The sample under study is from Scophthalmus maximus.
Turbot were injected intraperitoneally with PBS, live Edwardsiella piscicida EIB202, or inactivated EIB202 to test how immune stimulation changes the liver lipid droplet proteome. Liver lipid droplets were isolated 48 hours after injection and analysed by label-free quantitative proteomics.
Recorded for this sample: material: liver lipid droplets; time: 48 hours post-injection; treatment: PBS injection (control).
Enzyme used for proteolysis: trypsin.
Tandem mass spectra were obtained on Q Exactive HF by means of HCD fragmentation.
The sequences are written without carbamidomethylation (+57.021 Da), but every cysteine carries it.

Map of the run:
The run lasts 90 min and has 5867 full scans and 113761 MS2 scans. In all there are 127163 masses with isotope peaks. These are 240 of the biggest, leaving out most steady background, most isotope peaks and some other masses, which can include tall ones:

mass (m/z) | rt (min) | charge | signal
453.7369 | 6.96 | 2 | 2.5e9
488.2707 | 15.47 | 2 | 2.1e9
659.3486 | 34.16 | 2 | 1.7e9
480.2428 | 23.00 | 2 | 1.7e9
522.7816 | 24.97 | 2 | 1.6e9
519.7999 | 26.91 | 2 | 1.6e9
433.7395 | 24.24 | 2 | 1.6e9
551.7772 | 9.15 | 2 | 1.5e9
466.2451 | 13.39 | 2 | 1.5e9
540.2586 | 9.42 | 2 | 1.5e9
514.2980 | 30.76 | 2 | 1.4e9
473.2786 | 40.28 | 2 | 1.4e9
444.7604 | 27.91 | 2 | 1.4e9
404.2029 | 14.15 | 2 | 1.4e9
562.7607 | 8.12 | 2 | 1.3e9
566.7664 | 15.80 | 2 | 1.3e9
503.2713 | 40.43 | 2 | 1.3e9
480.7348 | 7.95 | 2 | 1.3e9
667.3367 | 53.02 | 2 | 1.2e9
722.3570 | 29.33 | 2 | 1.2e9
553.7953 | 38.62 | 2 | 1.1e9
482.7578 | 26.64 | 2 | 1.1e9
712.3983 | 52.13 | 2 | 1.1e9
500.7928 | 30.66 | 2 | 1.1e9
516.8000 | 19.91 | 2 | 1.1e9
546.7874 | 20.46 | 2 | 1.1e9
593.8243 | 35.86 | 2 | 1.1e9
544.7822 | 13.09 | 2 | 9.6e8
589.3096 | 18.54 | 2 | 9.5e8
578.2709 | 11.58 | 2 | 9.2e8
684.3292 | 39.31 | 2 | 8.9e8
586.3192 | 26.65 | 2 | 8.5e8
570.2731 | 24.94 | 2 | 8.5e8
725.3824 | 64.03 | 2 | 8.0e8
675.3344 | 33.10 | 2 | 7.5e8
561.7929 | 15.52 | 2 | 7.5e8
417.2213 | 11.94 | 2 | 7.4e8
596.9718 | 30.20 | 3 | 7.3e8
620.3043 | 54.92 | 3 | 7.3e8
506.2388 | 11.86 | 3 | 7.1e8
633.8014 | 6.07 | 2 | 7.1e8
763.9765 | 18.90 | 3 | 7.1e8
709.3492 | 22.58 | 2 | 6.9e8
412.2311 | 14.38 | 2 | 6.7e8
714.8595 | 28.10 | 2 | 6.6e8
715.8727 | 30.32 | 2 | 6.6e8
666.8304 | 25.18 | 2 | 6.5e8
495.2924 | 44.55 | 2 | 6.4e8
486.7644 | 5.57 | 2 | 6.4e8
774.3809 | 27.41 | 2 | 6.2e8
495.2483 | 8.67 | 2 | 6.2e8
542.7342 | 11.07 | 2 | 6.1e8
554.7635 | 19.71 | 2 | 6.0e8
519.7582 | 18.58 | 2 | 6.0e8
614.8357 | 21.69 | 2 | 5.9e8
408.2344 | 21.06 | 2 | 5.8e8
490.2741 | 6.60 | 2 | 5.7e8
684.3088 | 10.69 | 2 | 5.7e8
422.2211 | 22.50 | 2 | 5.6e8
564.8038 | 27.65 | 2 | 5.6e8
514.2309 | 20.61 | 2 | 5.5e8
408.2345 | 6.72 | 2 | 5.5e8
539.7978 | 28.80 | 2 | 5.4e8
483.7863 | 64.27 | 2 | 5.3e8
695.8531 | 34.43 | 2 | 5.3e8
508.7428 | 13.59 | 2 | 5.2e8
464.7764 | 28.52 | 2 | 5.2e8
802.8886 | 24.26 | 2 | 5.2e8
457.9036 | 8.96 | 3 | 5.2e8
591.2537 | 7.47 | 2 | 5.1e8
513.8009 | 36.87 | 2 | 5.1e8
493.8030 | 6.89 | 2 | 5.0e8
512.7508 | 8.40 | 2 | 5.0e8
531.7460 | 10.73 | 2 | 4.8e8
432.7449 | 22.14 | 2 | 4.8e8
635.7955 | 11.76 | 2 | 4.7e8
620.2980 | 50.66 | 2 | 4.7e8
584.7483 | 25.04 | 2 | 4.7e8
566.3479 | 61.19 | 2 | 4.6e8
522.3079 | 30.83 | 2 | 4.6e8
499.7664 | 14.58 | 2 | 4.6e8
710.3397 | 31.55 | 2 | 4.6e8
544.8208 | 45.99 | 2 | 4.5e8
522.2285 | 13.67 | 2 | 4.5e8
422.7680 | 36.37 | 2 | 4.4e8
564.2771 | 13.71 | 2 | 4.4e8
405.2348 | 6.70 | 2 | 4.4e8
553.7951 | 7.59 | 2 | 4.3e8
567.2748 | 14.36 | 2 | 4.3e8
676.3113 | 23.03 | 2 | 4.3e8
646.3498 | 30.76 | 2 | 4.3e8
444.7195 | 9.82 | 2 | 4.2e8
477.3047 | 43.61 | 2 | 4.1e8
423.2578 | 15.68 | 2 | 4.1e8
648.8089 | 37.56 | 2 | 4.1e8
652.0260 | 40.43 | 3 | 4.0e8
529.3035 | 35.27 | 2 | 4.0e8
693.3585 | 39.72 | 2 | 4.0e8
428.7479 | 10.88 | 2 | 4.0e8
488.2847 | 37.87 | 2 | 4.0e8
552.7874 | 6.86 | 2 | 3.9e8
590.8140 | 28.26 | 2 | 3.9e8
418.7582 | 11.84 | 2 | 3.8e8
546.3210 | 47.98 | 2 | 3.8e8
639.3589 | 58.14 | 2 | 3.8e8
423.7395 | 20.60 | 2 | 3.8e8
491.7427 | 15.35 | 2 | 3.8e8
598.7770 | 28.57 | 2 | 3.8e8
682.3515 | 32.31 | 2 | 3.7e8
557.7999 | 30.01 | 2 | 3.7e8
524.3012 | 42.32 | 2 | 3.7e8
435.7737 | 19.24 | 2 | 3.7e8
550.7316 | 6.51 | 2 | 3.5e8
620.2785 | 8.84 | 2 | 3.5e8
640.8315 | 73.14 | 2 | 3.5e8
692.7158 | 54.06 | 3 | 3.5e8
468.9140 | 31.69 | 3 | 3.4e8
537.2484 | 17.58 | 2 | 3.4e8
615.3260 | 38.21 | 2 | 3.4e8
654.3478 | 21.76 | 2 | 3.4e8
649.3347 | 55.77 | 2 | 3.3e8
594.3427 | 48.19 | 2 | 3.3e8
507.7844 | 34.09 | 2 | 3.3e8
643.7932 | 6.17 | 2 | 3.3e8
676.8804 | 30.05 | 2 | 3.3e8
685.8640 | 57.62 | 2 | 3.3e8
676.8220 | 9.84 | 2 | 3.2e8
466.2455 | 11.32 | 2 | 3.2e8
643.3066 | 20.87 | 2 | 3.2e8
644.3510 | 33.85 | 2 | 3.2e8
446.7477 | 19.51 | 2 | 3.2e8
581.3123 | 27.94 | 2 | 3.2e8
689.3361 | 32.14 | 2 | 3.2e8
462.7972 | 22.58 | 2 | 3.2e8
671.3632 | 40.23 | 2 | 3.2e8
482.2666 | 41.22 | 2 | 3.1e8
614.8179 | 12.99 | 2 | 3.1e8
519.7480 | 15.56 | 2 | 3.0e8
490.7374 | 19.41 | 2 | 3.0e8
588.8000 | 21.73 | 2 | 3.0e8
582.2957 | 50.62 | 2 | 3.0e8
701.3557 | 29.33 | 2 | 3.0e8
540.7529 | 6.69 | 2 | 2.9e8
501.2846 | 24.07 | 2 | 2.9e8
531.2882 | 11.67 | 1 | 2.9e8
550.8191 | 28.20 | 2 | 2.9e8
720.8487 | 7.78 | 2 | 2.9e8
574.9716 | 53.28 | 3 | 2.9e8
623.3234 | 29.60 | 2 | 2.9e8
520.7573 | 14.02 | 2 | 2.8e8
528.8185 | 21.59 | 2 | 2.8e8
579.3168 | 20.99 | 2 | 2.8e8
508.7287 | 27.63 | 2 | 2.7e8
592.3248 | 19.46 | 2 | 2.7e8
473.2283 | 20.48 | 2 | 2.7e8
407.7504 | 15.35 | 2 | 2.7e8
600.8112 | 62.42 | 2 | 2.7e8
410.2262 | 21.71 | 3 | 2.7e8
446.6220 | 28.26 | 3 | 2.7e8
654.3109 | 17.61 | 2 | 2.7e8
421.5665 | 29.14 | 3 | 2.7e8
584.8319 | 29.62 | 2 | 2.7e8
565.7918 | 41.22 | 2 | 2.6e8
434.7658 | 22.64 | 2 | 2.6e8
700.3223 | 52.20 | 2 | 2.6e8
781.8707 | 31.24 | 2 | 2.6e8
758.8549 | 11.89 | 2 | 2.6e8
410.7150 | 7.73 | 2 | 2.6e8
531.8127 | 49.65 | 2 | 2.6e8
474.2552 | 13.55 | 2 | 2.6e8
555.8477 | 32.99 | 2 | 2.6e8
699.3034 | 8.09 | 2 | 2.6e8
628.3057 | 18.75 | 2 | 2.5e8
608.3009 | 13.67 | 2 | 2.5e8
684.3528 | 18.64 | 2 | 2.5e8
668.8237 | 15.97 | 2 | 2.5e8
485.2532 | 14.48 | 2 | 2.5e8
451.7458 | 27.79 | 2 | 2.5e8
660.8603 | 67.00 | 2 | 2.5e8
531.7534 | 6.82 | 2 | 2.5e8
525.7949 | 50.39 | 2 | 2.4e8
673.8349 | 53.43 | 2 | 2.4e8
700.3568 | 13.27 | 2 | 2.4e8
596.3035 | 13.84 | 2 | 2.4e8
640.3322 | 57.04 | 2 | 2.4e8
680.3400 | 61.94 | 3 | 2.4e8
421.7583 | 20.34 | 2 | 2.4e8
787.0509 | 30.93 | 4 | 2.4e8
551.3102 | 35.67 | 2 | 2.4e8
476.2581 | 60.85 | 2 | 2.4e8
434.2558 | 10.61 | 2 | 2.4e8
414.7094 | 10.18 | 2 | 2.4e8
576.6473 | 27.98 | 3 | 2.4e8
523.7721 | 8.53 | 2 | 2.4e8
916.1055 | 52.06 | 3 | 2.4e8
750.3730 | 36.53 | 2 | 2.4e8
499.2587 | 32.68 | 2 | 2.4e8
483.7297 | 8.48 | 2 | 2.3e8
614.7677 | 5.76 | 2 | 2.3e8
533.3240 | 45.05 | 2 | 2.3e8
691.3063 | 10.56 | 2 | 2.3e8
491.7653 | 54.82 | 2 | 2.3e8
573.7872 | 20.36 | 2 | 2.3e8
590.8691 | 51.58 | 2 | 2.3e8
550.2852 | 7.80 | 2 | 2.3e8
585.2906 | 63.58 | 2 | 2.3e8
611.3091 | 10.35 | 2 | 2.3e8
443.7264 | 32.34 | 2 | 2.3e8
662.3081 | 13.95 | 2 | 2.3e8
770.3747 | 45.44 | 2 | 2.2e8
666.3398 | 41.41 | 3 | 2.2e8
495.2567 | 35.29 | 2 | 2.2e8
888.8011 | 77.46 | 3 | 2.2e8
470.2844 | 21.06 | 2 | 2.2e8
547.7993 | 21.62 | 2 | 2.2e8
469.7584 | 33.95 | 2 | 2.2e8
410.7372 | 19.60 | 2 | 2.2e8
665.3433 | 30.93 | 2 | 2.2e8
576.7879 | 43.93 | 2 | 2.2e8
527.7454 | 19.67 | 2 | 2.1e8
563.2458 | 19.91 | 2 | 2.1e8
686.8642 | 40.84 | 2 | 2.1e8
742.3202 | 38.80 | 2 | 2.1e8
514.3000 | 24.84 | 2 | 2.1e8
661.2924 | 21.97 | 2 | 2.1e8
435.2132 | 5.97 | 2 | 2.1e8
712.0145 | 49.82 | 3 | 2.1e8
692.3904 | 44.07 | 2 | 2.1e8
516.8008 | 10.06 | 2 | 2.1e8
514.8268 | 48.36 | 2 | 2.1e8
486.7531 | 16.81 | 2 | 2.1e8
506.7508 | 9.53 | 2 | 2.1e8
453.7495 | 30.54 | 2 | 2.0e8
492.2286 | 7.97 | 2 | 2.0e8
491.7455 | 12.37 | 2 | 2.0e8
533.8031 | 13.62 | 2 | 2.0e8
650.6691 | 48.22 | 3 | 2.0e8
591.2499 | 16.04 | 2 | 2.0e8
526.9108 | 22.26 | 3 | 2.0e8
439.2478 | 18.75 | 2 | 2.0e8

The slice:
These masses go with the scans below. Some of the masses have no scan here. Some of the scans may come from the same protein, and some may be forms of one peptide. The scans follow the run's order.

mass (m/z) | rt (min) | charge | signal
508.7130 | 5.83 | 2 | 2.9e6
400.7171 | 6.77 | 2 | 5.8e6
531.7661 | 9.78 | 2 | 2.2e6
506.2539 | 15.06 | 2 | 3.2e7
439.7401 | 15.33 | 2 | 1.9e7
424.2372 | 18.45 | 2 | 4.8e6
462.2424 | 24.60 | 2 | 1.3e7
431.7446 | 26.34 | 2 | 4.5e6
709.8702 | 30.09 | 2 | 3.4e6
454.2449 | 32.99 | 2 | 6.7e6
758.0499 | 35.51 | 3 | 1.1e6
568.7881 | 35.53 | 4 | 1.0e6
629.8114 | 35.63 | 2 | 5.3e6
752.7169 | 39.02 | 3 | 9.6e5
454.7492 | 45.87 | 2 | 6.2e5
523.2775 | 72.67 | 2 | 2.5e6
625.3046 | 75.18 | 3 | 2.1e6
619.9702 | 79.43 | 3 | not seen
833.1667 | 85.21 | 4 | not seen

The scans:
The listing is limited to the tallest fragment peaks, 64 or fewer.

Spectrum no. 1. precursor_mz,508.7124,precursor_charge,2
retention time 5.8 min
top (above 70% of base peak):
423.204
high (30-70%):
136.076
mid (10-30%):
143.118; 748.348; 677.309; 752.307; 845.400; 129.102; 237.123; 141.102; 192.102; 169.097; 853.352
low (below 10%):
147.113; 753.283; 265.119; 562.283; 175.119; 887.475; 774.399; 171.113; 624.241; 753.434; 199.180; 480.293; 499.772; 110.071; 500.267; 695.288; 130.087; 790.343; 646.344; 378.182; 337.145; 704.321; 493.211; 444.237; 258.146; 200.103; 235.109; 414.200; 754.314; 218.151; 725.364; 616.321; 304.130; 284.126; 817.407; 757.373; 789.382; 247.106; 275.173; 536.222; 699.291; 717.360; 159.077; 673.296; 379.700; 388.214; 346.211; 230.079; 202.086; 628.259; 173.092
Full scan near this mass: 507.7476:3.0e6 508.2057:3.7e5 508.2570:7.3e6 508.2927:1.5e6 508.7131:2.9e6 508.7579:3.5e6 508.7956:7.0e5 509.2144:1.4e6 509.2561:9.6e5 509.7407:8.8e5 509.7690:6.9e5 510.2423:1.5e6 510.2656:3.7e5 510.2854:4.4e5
Suggested sequence: YTGAMDCAK
Est. probability: 99%
Fragment ions: y1 at 147.113, y2 at 218.151, y3 at 378.182, y4 at 493.211, y4^2+ at 247.106, y5 at 624.241, y6 at 695.288, y7 at 752.307, y8 at 853.352, b2 at 265.119, y1-H2O at 129.102, y1-NH3 at 130.087, b3-H2O at 304.130, a2 at 237.123, immonium Y at 136.076
Likely interfering peptide: GIPADSEQAK/2 at m/z 508.26, with b2 at 171.113, y3 at 346.211, y5 at 562.283, y6 at 677.309, y7 at 748.348, y8 at 845.400

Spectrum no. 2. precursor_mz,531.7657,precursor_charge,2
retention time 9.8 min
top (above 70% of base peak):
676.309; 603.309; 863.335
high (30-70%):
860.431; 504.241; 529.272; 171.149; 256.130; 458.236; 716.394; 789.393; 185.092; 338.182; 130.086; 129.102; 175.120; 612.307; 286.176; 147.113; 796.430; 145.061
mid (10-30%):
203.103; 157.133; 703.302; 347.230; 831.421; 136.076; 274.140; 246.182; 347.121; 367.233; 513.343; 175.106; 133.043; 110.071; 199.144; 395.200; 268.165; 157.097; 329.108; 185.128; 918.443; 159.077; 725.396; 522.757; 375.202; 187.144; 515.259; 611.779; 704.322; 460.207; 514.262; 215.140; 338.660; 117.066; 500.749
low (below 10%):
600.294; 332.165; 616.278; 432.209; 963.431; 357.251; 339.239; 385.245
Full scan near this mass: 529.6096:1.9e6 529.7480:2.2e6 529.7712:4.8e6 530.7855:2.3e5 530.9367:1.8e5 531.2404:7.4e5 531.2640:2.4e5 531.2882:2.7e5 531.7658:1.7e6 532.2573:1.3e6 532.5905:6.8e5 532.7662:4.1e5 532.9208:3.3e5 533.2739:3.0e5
Suggested sequence: TTAIM(ox)APGER
Est. probability: 99%
Fragment ions: y1 at 175.120, y4 at 458.236, y5 at 529.272, y6 at 676.309, y6^2+ at 338.660, y7 at 789.393, y7^2+ at 395.200, y8 at 860.431, b2 at 203.103, b3 at 274.140, y6-CH4SO at 612.307, y7-CH4SO at 725.396, y8-CH4SO at 796.430, b2-H2O at 185.092, b3-H2O at 256.130, a2 at 175.106, precursor-H2O^2+ at 522.757, internal TAI-H2O at 268.165, internal TAI at 286.176, internal AIM(ox) at 332.165

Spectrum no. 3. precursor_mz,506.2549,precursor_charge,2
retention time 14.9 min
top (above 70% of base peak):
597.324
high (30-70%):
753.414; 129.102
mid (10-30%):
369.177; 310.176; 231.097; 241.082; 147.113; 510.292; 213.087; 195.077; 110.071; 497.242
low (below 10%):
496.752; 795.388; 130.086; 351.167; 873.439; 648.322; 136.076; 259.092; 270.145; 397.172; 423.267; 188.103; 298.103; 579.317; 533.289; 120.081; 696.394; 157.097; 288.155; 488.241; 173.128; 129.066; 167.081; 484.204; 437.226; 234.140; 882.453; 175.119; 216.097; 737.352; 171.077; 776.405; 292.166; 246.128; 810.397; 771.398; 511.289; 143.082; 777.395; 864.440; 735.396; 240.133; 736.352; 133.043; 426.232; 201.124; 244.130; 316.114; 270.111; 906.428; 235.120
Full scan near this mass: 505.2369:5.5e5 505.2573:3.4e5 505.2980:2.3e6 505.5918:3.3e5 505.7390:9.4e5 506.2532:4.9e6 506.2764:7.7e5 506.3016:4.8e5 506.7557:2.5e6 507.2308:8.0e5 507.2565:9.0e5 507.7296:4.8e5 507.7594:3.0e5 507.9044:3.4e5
Suggested sequence: EEGVSSLYK
Est. probability: 99%
Fragment ions: y1 at 147.113, y2 at 310.176, y4 at 510.292, y5 at 597.324, y6 at 696.394, y7 at 753.414, y8 at 882.453, b2 at 259.092, b3 at 316.114, y1-H2O at 129.102, y1-NH3 at 130.086, y2-H2O at 292.166, y5-H2O at 579.317, y8-H2O at 864.440, b2-H2O at 241.082, b3-H2O at 298.103, b4-H2O at 397.172, b5-H2O at 484.204, a2 at 231.097, internal GV at 157.097, internal SL-CO at 173.128, internal SL at 201.124, internal GVS at 244.130, internal SSL-H2O at 270.145, internal SSL at 288.155, immonium Y at 136.076

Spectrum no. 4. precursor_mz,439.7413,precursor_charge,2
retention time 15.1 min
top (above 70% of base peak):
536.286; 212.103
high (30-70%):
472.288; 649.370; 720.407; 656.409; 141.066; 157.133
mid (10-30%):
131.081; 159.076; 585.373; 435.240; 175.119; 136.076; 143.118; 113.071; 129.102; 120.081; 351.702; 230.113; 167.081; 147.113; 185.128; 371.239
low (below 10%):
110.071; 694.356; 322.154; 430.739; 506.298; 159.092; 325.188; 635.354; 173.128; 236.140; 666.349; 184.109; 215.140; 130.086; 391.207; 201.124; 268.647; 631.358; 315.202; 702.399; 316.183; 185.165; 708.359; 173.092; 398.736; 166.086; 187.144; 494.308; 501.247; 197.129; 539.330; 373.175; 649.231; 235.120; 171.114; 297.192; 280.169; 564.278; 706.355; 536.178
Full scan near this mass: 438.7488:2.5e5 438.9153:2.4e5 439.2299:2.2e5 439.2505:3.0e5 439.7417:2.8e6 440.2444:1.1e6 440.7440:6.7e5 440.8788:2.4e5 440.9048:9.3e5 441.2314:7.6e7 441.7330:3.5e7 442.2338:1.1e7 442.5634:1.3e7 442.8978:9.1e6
Suggested sequence: GTALTLM(ox)R
Est. probability: 99%
Fragment ions: y1 at 175.119, y2 at 322.154, y3 at 435.240, y4 at 536.286, y4^2+ at 268.647, y5 at 649.370, y5^2+ at 325.188, y6 at 720.407, b2 at 159.076, b3 at 230.113, y3-CH4SO at 371.239, y4-CH4SO at 472.288, y5-CH4SO at 585.373, y5-H2O at 631.358, y5-H2O^2+ at 316.183, y6-CH4SO at 656.409, y6-H2O at 702.399, y6-H2O^2+ at 351.702, b2-H2O at 141.066, b3-H2O at 212.103, a2 at 131.081, precursor-H2O^2+ at 430.739, internal AL-CO at 157.133, internal TA at 173.092, internal AL at 185.128, internal LT-CO at 187.144, internal LT-H2O at 197.129, internal LT at 215.140

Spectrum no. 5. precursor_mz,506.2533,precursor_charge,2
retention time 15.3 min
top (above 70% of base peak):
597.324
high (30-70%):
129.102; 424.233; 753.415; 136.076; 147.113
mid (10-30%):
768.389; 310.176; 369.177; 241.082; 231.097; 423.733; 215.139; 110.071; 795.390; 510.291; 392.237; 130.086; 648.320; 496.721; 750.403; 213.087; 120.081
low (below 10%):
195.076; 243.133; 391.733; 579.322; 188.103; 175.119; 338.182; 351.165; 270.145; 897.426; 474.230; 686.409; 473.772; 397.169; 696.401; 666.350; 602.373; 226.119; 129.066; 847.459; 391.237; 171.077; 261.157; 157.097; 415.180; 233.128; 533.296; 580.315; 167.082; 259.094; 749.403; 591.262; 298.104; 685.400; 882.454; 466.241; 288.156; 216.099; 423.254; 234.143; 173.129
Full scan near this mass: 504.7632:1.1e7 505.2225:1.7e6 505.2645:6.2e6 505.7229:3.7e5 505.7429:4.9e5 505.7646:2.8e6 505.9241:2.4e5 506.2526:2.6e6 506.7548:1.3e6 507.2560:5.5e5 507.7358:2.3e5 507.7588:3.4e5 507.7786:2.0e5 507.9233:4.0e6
The same precursor as scan 3 and at about the same time. The peaks in common include scan 3's b2, y1, y2, y4, y5, y6, y7 and y8.
Suggested sequence: EEGVSSLYK
Est. probability: 99%
Fragment ions: y1 at 147.113, y2 at 310.176, y3 at 423.254, y4 at 510.291, y5 at 597.324, y6 at 696.401, y7 at 753.415, y8 at 882.454, b2 at 259.094, b4 at 415.180, y1-H2O at 129.102, y1-NH3 at 130.086, y5-H2O at 579.322, b2-H2O at 241.082, b3-H2O at 298.104, b4-H2O at 397.169, a2 at 231.097, internal GV at 157.097, internal SSL-H2O at 270.145, internal SSL at 288.156, immonium Y at 136.076

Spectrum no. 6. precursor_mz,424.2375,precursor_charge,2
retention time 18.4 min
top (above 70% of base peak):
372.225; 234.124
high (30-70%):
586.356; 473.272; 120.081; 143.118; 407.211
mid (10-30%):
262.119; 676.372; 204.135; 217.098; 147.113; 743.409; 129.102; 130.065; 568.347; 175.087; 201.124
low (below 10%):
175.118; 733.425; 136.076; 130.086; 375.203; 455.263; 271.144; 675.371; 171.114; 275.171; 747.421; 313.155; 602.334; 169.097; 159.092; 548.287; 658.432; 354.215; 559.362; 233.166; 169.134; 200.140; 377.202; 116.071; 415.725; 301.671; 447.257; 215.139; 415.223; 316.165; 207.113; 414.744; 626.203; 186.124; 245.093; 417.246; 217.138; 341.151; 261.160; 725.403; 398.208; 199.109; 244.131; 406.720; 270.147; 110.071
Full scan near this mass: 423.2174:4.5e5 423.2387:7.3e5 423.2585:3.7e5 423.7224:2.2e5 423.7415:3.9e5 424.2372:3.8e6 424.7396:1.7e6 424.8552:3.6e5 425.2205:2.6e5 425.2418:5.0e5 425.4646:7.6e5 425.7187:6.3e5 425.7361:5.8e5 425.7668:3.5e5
Suggested sequence: NFLTPAGK
Est. probability: 99%
Fragment ions: y1 at 147.113, y2 at 204.135, y3 at 275.171, y4 at 372.225, y5 at 473.272, y6 at 586.356, y7 at 733.425, b2 at 262.119, b3 at 375.203, y1-H2O at 129.102, y1-NH3 at 130.086, y2-H2O at 186.124, y4-H2O at 354.215, y5-H2O at 455.263, y6-H2O at 568.347, b2-NH3 at 245.093, a2 at 234.124, precursor-NH3^2+ at 415.725, internal PA at 169.097, internal TP-CO at 171.114, internal TP at 199.109, internal LT at 215.139, internal FL-CO at 233.166, internal FL at 261.160, internal TPA at 270.147, immonium F at 120.081

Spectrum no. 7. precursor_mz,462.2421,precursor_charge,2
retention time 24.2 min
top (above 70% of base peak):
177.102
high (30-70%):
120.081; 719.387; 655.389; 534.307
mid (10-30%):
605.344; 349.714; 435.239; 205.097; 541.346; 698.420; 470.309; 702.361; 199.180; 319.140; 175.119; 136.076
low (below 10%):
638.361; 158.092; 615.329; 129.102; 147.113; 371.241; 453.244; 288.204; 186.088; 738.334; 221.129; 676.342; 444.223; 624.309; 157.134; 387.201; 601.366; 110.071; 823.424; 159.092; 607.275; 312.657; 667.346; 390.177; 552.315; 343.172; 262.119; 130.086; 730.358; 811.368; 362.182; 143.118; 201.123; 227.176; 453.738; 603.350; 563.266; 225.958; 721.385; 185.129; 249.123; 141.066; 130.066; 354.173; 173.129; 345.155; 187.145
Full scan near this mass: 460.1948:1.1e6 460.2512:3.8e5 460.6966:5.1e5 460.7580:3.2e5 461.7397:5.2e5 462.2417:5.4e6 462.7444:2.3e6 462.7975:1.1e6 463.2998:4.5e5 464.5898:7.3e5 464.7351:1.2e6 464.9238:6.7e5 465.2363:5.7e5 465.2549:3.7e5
Suggested sequence: GFNAVM(ox)LR
Est. probability: 99%
Fragment ions: y1 at 175.119, y2 at 288.204, y3 at 435.239, y4 at 534.307, y5 at 605.344, y6 at 719.387, b2 at 205.097, b3 at 319.140, b4 at 390.177, y1-NH3 at 158.092, y3-CH4SO at 371.241, y4-CH4SO at 470.309, y5-CH4SO at 541.346, y6-CH4SO at 655.389, y6-NH3 at 702.361, a2 at 177.102, a4 at 362.182, internal NA at 186.088, internal FN at 262.119, immonium F at 120.081

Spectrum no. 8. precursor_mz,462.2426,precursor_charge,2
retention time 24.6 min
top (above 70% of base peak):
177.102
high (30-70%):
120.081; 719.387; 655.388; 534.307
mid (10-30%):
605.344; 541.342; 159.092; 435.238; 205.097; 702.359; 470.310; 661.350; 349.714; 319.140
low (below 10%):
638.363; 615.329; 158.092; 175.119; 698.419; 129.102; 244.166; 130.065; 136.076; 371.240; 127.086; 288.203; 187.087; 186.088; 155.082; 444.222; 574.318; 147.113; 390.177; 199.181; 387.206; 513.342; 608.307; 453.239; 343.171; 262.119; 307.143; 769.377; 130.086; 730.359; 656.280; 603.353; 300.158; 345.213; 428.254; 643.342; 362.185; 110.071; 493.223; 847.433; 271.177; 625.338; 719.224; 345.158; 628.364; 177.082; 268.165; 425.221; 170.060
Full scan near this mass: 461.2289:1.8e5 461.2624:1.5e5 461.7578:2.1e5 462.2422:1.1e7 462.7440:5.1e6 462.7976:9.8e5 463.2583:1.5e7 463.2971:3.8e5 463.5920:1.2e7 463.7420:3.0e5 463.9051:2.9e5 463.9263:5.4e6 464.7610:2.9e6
Same precursor as scan 7 and at about the same time. Shared peaks include scan 7's b3, b4, y1, y2, y3, y4, y5 and y6.
Suggested sequence: GFNAVM(ox)LR
Est. probability: 99%
Fragment ions: y1 at 175.119, y2 at 288.203, y3 at 435.238, y4 at 534.307, y5 at 605.344, y6 at 719.387, b2 at 205.097, b3 at 319.140, b4 at 390.177, y1-NH3 at 158.092, y2-NH3 at 271.177, y3-CH4SO at 371.240, y4-CH4SO at 470.310, y5-CH4SO at 541.342, y6-CH4SO at 655.388, y6-NH3 at 702.359, y7-NH3^2+ at 425.221, b2-H2O at 187.087, a2 at 177.102, a4 at 362.185, precursor-H2O^2+ at 453.239, internal NA at 186.088, internal FN at 262.119, immonium F at 120.081

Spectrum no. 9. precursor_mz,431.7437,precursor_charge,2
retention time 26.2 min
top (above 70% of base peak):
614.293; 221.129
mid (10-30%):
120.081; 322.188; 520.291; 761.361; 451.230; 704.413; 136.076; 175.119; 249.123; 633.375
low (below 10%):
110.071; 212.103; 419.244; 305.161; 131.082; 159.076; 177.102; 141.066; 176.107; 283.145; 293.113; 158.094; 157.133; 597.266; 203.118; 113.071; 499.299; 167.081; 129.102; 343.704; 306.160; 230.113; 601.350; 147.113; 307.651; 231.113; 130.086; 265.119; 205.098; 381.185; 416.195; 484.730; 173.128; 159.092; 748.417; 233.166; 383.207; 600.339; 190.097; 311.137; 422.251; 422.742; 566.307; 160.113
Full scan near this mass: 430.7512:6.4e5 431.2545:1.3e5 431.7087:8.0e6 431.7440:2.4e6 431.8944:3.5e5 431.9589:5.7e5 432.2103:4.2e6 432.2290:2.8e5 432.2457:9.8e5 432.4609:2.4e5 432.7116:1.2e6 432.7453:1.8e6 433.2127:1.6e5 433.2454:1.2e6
Relative to scan 4, the neutral mass is about 16.00 Da lighter. Recurring here: that scan's b2, b3 and y1. Shifted by that mass: that scan's y2 to 306.160, y3 to 419.244, y4 to 520.291, y5 to 633.375, y6 to 704.413.
Suggested sequence: GTALTLMR
Est. probability: 99%
Fragment ions: y1 at 175.119, y2 at 306.160, y3 at 419.244, y4 at 520.291, y5 at 633.375, y6 at 704.413, b2 at 159.076, b3 at 230.113, y1-NH3 at 158.094, y6-H2O^2+ at 343.704, b2-H2O at 141.066, b3-H2O at 212.103, a2 at 131.082, precursor-H2O^2+ at 422.742

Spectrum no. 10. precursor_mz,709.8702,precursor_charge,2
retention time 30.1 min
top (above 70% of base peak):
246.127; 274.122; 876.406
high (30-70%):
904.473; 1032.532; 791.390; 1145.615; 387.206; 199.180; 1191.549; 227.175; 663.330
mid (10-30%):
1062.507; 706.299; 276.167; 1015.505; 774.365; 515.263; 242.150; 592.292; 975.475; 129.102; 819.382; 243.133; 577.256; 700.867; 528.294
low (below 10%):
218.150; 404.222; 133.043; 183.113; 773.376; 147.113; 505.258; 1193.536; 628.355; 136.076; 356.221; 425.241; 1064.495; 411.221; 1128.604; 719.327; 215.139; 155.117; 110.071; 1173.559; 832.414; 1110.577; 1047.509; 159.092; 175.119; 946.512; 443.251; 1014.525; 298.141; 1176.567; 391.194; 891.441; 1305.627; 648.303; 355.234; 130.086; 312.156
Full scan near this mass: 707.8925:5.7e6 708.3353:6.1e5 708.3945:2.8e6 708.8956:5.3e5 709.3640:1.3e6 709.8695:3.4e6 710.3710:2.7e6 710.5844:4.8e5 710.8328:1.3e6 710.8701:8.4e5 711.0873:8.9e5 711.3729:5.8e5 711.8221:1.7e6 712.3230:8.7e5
Suggested sequence: CLLQIQASTGEAK
Est. probability: 99%
Fragment ions: y1 at 147.113, y2 at 218.150, y5 at 505.258, y6 at 592.292, y7 at 663.330, y8 at 791.390, y9 at 904.473, y10 at 1032.532, y11 at 1145.615, b2 at 274.122, b3 at 387.206, b4 at 515.263, b5 at 628.355, y1-H2O at 129.102, y1-NH3 at 130.086, y8-H2O at 773.376, y8-NH3 at 774.365, y10-H2O at 1014.525, a1 at 133.043, a2 at 246.127, precursor-H2O^2+ at 700.867, internal LQ at 242.150, internal LLQ at 355.234
Likely interfering peptide: ILESVGIEADDTR/2 at m/z 709.36, with y1 at 175.119, b2 at 227.175, y2 at 276.167, y3 at 391.194, b4 at 443.251, y5 at 577.256, y6 at 706.299, y7 at 819.382, y8 at 876.406, y9 at 975.475, y10 at 1062.507, y11 at 1191.549

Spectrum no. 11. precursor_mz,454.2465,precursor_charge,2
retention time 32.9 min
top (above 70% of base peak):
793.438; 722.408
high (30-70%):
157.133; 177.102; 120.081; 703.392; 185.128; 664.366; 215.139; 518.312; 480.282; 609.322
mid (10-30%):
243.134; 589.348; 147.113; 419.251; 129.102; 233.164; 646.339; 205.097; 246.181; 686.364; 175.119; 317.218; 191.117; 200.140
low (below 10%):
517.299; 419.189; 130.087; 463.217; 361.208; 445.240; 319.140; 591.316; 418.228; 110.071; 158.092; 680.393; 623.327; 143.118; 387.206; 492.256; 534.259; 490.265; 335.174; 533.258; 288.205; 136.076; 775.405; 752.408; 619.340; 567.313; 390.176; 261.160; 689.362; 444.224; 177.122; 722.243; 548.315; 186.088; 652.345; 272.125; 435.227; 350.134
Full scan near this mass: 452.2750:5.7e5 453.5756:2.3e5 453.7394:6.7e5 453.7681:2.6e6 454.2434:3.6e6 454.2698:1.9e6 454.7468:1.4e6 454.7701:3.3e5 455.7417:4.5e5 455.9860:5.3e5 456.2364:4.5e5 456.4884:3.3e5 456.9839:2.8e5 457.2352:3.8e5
Compared with scan 7, this peptide measures about 15.99 Da lighter. The peaks in common include scan 7's b2, b3, b4, y1 and y2. Moved by the same mass: that scan's y4 to 518.312, y5 to 589.348, y6 to 703.392.
Suggested sequence: GFNAVMLR
Est. probability: 99%
Fragment ions: y1 at 175.119, y2 at 288.205, y4 at 518.312, y5 at 589.348, y6 at 703.392, b2 at 205.097, b3 at 319.140, b4 at 390.176, y1-NH3 at 158.092, y6-NH3 at 686.364, a2 at 177.102, precursor-H2O^2+ at 445.240, immonium F at 120.081
Likely interfering peptide: LALEYGIK/2 at m/z 453.77, with y1 at 147.113, b2 at 185.128, y3 at 317.218, y4 at 480.282, y5 at 609.322, y6 at 722.408

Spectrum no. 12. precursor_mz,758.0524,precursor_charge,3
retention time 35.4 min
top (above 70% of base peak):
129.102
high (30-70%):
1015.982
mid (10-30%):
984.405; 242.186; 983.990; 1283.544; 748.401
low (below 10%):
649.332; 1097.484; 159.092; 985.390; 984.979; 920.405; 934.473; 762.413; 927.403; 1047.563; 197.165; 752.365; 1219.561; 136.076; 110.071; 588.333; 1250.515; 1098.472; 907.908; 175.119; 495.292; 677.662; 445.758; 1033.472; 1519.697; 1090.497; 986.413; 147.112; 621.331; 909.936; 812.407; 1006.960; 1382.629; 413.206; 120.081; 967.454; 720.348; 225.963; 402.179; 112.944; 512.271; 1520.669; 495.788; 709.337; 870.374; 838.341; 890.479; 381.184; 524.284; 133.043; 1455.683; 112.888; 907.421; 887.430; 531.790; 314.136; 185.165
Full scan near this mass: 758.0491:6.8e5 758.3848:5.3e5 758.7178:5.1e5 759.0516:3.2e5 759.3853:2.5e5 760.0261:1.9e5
Suggested sequence: LKPDTVVHVWIGGGSSEEM(ox)SK
Est. probability: 90%
Fragment ions: y1 at 147.112, y3 at 381.184, y10 at 984.405, y11 at 1097.484, y12 at 1283.544, y13 at 1382.629, y14 at 1519.697, y17^2+ at 909.936, y18^2+ at 967.454, y19^2+ at 1015.982, b2 at 242.186, b8^2+ at 445.758, b9^2+ at 495.292, b10^2+ at 588.333, y1-H2O at 129.102, y12-CH4SO at 1219.561, y14-CH4SO at 1455.683, y19-H2O^2+ at 1006.960, precursor-NH3^3+ at 752.365, internal PDT at 314.136, internal PDTV at 413.206, internal PDTVV at 512.271, internal PDTVVH at 649.332, immonium H at 110.071, immonium W at 159.092

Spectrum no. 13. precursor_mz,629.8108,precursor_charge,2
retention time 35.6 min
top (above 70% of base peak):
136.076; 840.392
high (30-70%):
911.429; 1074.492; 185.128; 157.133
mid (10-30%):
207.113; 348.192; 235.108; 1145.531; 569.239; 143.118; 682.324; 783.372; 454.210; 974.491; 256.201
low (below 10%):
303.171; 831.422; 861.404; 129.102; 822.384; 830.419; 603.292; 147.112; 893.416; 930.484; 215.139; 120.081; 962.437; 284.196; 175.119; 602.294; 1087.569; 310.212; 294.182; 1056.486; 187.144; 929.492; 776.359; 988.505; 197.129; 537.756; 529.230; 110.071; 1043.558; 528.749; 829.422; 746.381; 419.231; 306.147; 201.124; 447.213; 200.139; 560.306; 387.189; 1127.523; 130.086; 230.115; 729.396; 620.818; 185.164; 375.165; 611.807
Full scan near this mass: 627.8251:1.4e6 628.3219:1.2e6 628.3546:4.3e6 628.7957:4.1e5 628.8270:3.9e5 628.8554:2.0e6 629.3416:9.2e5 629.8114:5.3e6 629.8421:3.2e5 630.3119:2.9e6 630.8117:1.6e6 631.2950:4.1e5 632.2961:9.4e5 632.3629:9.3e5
Suggested sequence: LAYAGTIDCFK
Est. probability: 99%
Fragment ions: y1 at 147.112, y2 at 294.182, y3 at 454.210, y4 at 569.239, y5 at 682.324, y6 at 783.372, y7 at 840.392, y8 at 911.429, y9 at 1074.492, y9^2+ at 537.756, y10 at 1145.531, b2 at 185.128, b3 at 348.192, b4 at 419.231, y1-H2O at 129.102, y1-NH3 at 130.086, y7-H2O at 822.384, y8-H2O at 893.416, y8-H2O^2+ at 447.213, y9-H2O at 1056.486, y9-H2O^2+ at 528.749, y10-H2O at 1127.523, a2 at 157.133, internal TI-CO at 187.144, internal TI-H2O at 197.129, internal AY-CO at 207.113, internal TI at 215.139, internal AGT at 230.115, internal AY at 235.108, internal AYA at 306.147, internal GTID at 387.189, immonium F at 120.081, immonium Y at 136.076

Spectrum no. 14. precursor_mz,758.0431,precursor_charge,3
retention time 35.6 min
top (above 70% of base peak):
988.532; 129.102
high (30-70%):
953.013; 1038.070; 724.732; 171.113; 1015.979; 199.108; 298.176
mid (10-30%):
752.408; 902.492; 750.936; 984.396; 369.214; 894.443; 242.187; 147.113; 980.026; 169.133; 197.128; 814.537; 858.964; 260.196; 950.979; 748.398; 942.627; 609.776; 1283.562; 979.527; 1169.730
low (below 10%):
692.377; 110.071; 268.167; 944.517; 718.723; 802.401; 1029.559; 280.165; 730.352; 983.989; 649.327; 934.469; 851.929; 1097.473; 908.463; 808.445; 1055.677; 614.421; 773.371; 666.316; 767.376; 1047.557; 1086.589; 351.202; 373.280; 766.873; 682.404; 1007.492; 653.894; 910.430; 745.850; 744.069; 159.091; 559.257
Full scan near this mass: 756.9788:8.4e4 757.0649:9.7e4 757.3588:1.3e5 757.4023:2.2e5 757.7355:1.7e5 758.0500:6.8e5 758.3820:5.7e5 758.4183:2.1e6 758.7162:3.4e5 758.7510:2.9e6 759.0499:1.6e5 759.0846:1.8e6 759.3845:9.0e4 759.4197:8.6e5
Same precursor as scan 12 and at about the same time. Shared peaks include that scan's b2, y1, y10, y11, y12 and y19^2+.
Suggested sequence: LKPDTVVHVWIGGGSSEEM(ox)SK
Est. probability: 90%
Fragment ions: y1 at 147.113, y10 at 984.396, y11 at 1097.473, y12 at 1283.562, y19^2+ at 1015.979, b2 at 242.187, y1-H2O at 129.102, immonium H at 110.071, immonium W at 159.091
Likely interfering peptide: TPVATSTDHGHNLQTVQLLIK/3 at m/z 758.42, with b2 at 199.108, y2 at 260.196, b3 at 298.176, b4 at 369.214, y3 at 373.280, y5 at 614.421, b8 at 773.371, y7 at 814.537, b9 at 910.430, y9 at 1055.677, y10 at 1169.730

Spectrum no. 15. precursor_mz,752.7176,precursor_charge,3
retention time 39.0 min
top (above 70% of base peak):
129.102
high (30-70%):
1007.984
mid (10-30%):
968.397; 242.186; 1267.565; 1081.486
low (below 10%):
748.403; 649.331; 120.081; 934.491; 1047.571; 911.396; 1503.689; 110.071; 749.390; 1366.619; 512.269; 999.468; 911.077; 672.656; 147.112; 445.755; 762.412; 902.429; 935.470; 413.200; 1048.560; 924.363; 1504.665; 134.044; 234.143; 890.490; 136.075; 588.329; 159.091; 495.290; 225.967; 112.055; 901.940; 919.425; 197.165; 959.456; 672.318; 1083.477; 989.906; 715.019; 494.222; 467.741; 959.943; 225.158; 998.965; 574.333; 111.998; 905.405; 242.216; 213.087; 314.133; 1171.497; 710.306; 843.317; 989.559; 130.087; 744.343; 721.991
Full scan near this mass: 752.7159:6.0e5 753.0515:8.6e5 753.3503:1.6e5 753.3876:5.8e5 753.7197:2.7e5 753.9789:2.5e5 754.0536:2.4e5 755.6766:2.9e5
Relative to scan 14, this peptide measures about 15.98 Da lighter. Recurring here: that scan's b2 and y1. Moved by the same mass, divided by the ion's charge: that scan's y11 to 1081.486, y12 to 1267.565, y19^2+ to 1007.984.
Suggested sequence: LKPDTVVHVWIGGGSSEEMSK
Est. probability: 99%
Fragment ions: y1 at 147.112, y2 at 234.143, y4 at 494.222, y6 at 710.306, y9 at 911.396, y10 at 968.397, y11 at 1081.486, y12 at 1267.565, y13 at 1366.619, y14 at 1503.689, y17^2+ at 901.940, y18^2+ at 959.456, y19^2+ at 1007.984, y19^3+ at 672.318, y20^3+ at 715.019, b2 at 242.186, b8^2+ at 445.755, b9 at 989.559, b9^2+ at 495.290, b10^2+ at 588.329, y1-H2O at 129.102, y1-NH3 at 130.087, y19-H2O^2+ at 998.965, y19-NH3^2+ at 999.468, b2-NH3 at 225.158, internal PD at 213.087, internal PDT at 314.133, internal PDTV at 413.200, internal PDTVV at 512.269, internal PDTVVH at 649.331, immonium H at 110.071, immonium W at 159.091, y19^3+ isotope at 672.656

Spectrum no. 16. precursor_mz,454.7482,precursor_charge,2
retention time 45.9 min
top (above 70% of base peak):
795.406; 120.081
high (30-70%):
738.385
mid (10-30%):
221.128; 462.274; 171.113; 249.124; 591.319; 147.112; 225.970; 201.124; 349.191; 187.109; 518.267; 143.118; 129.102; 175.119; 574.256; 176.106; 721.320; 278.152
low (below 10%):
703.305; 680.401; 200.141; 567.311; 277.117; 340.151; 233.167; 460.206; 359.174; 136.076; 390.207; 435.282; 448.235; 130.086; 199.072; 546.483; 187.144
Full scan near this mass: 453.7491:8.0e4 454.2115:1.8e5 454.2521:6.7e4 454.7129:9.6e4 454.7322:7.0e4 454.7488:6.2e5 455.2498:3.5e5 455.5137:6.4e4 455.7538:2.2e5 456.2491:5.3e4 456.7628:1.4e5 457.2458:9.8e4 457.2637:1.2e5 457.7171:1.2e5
Suggested sequence: LGFELAMK
Est. probability: 99%
Fragment ions: y1 at 147.112, y2 at 278.152, y3 at 349.191, y4 at 462.274, y5 at 591.319, y6 at 738.385, y7 at 795.406, b2 at 171.113, y1-H2O at 129.102, y1-NH3 at 130.086, a2 at 143.118, internal FE-CO at 249.124, internal FE at 277.117, immonium F at 120.081

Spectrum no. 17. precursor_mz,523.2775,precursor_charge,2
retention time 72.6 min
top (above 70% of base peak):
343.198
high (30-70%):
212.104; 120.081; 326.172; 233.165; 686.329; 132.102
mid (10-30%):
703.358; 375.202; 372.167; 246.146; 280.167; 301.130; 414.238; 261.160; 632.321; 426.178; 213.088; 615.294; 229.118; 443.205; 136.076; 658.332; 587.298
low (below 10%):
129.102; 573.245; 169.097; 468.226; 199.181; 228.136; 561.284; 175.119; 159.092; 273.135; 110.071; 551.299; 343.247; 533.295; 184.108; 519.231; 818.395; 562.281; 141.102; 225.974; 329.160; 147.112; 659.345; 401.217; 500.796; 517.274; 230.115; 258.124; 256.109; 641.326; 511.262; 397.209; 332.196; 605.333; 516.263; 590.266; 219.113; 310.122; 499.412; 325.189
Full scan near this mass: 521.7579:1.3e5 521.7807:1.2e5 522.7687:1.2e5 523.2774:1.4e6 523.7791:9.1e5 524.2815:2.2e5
Suggested sequence: FLNWAAPNL
Est. probability: 99%
Fragment ions: y1 at 132.102, y2 at 246.146, y3 at 343.198, y4 at 414.238, b2 at 261.160, b3 at 375.202, b4 at 561.284, b5 at 632.321, b6 at 703.358, y2-H2O at 228.136, y2-NH3 at 229.118, y3-H2O at 325.189, y3-NH3 at 326.172, y4-NH3 at 397.209, b5-NH3 at 615.294, b6-NH3 at 686.329, a2 at 233.165, internal AP-CO at 141.102, internal AP at 169.097, internal PN-CO at 184.108, internal PN at 212.104, internal WA at 258.124, internal NW-CO at 273.135, internal NW at 301.130, internal WAA at 329.160, internal NWA at 372.167, internal NWAA at 443.205, immonium F at 120.081, immonium W at 159.092

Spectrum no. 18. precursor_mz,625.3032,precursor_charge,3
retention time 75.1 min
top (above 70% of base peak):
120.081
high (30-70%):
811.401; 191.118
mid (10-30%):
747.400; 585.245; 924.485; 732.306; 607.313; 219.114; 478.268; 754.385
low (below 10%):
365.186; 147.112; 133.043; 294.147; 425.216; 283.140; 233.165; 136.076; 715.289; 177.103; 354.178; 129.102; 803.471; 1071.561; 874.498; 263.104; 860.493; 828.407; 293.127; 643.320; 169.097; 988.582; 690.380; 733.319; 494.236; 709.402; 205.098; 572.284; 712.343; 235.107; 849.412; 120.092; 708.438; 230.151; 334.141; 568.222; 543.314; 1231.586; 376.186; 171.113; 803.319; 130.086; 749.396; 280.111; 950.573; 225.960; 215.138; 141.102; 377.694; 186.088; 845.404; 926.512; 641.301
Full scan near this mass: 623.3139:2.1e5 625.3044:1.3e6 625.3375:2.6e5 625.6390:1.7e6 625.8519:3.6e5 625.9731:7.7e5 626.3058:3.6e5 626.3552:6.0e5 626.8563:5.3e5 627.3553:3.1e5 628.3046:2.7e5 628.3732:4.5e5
Suggested sequence: AFPANAACFLGFELAM(ox)K
Est. probability: 99%
Fragment ions: y1 at 147.112, y2 at 294.147, y3 at 365.186, y4 at 478.268, y5 at 607.313, y6 at 754.385, y6^2+ at 377.694, y7 at 811.401, y8 at 924.485, y9 at 1071.561, y10 at 1231.586, y15^2+ at 828.407, b2 at 219.114, b6 at 572.284, b7 at 643.320, y1-H2O at 129.102, y1-NH3 at 130.086, y2-CH4SO at 230.151, y5-CH4SO at 543.314, y6-CH4SO at 690.380, y7-CH4SO at 747.400, y8-CH4SO at 860.493, a2 at 191.118, internal PA-CO at 141.102, internal PA at 169.097, internal LG at 171.113, internal GF-CO at 177.103, internal AN at 186.088, internal GF at 205.098, internal PAN at 283.140, internal GFE at 334.141, internal PANA at 354.178, internal PANAA at 425.216, internal PANAAC at 585.245, immonium F at 120.081, immonium C(cam) at 133.043

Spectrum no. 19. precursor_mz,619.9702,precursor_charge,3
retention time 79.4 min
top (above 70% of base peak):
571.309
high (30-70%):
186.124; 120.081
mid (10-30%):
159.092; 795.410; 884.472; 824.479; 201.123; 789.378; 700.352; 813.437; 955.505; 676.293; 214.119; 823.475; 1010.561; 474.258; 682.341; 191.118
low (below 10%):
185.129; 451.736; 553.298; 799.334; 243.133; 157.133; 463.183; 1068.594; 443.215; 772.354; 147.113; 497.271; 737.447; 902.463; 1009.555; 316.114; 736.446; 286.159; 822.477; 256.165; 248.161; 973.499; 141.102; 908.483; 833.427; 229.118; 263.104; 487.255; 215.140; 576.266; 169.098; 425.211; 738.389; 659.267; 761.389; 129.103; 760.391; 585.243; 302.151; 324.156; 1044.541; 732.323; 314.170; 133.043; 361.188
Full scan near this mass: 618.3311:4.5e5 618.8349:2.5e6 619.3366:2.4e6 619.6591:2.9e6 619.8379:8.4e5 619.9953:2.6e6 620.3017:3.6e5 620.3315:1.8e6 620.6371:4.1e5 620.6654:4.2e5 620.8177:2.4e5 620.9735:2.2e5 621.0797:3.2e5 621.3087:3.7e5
Relative to scan 18, the neutral mass is about 16.00 Da lighter. Shared peaks include scan 18's y1. Moved by the same mass: that scan's y6 to 738.389, y7 to 795.410, y8 to 908.483.
Suggested sequence: AFPANAACFLGFELAMK
Est. probability: 90%
Fragment ions: y1 at 147.113, y6 at 738.389, y7 at 795.410, y8 at 908.483, y1-H2O at 129.103, y6-NH3^2+ at 361.188, a2 at 191.118, immonium F at 120.081, immonium C(cam) at 133.043
Likely interfering peptide: NVFDEAILAALEPPETK/3 at m/z 619.66, with b2 at 214.119, y2 at 248.161, y4 at 474.258, y5 at 571.309, b6 at 676.293, y6 at 700.352, b7 at 789.378, y7 at 813.437, y8 at 884.472, b8 at 902.463, y9 at 955.505, b9 at 973.499, b10 at 1044.541, y10 at 1068.594

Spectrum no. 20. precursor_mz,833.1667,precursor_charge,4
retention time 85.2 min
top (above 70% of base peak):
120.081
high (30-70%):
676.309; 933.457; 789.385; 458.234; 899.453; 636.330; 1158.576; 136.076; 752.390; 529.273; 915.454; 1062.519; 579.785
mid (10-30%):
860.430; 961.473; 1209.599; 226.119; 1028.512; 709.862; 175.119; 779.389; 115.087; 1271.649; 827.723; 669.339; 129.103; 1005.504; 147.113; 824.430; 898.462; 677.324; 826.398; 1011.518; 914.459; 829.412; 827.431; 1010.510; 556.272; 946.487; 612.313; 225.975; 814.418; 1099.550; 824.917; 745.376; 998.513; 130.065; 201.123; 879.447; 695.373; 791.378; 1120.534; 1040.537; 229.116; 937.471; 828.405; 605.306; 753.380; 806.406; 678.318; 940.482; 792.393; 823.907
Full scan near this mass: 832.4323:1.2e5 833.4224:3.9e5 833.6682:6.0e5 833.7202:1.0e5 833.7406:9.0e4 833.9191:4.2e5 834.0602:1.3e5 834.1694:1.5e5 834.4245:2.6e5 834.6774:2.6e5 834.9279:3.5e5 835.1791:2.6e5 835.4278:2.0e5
Compared with scan 2, this peptide measures about 2267.12 Da heavier. The peaks in common include that scan's y1, y4, y5, y6, y7 and y8.
Suggested sequence: TPDEILTYPQLFAAGM(ox)LSGVFTTAIM(ox)APGER
Est. probability: 90%
Fragment ions: y1 at 175.119, y4 at 458.234, y5 at 529.273, y6 at 676.309, y7 at 789.385, y8 at 860.430, y9 at 961.473, y10 at 1062.519, y11 at 1209.599, y11^2+ at 605.306, b5 at 556.272, b6 at 669.339, b8 at 933.457, b10 at 1158.576, b11 at 1271.649, y6-CH4SO at 612.313, b7-H2O at 752.390, b8-H2O at 915.454, internal LS at 201.123, internal PQ at 226.119, immonium F at 120.081, immonium Y at 136.076

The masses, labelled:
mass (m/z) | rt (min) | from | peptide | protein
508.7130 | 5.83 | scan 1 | YTGAMDCAK | slc25a20
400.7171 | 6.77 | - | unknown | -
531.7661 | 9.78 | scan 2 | TTAIM(ox)APGER | slc25a20
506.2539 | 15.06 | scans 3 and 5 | EEGVSSLYK | slc25a20
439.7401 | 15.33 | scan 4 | GTALTLM(ox)R | slc25a20
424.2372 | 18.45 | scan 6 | NFLTPAGK | slc25a20
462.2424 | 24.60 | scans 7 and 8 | GFNAVM(ox)LR | slc25a20
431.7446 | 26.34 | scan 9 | GTALTLMR | slc25a20
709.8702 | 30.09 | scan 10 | CLLQIQASTGEAK | slc25a20
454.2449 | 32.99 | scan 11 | GFNAVMLR | slc25a20
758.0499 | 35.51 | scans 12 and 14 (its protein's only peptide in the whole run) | LKPDTVVHVWIGGGSSEEM(ox)SK | HEXB (rests on one peptide)
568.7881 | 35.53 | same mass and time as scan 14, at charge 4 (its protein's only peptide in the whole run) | LKPDTVVHVWIGGGSSEEM(ox)SK | HEXB (rests on one peptide)
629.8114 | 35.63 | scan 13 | LAYAGTIDCFK | slc25a20
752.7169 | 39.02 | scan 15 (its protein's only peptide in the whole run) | LKPDTVVHVWIGGGSSEEMSK | HEXB (rests on one peptide)
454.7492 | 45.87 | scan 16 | LGFELAMK | slc25a20
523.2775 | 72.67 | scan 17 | FLNWAAPNL | slc25a20
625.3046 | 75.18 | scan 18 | AFPANAACFLGFELAM(ox)K | slc25a20
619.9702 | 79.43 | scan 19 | AFPANAACFLGFELAMK | slc25a20
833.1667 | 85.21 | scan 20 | TPDEILTYPQLFAAGM(ox)LSGVFTTAIM(ox)APGER | slc25a20

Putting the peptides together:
- Scans 1, 2, 3, 4, 5, 6, 7, 8, 9, 10, 11, 13, 16, 17, 18, 19 and 20: 12 peptides of Mitochondrial carnitine/acylcarnitine carrier protein (slc25a20, A0A8D3DK59). These scans cover residues 55-65, 108-138, 141-162, 176-183, 200-207 and 264-306 of its 306 residues.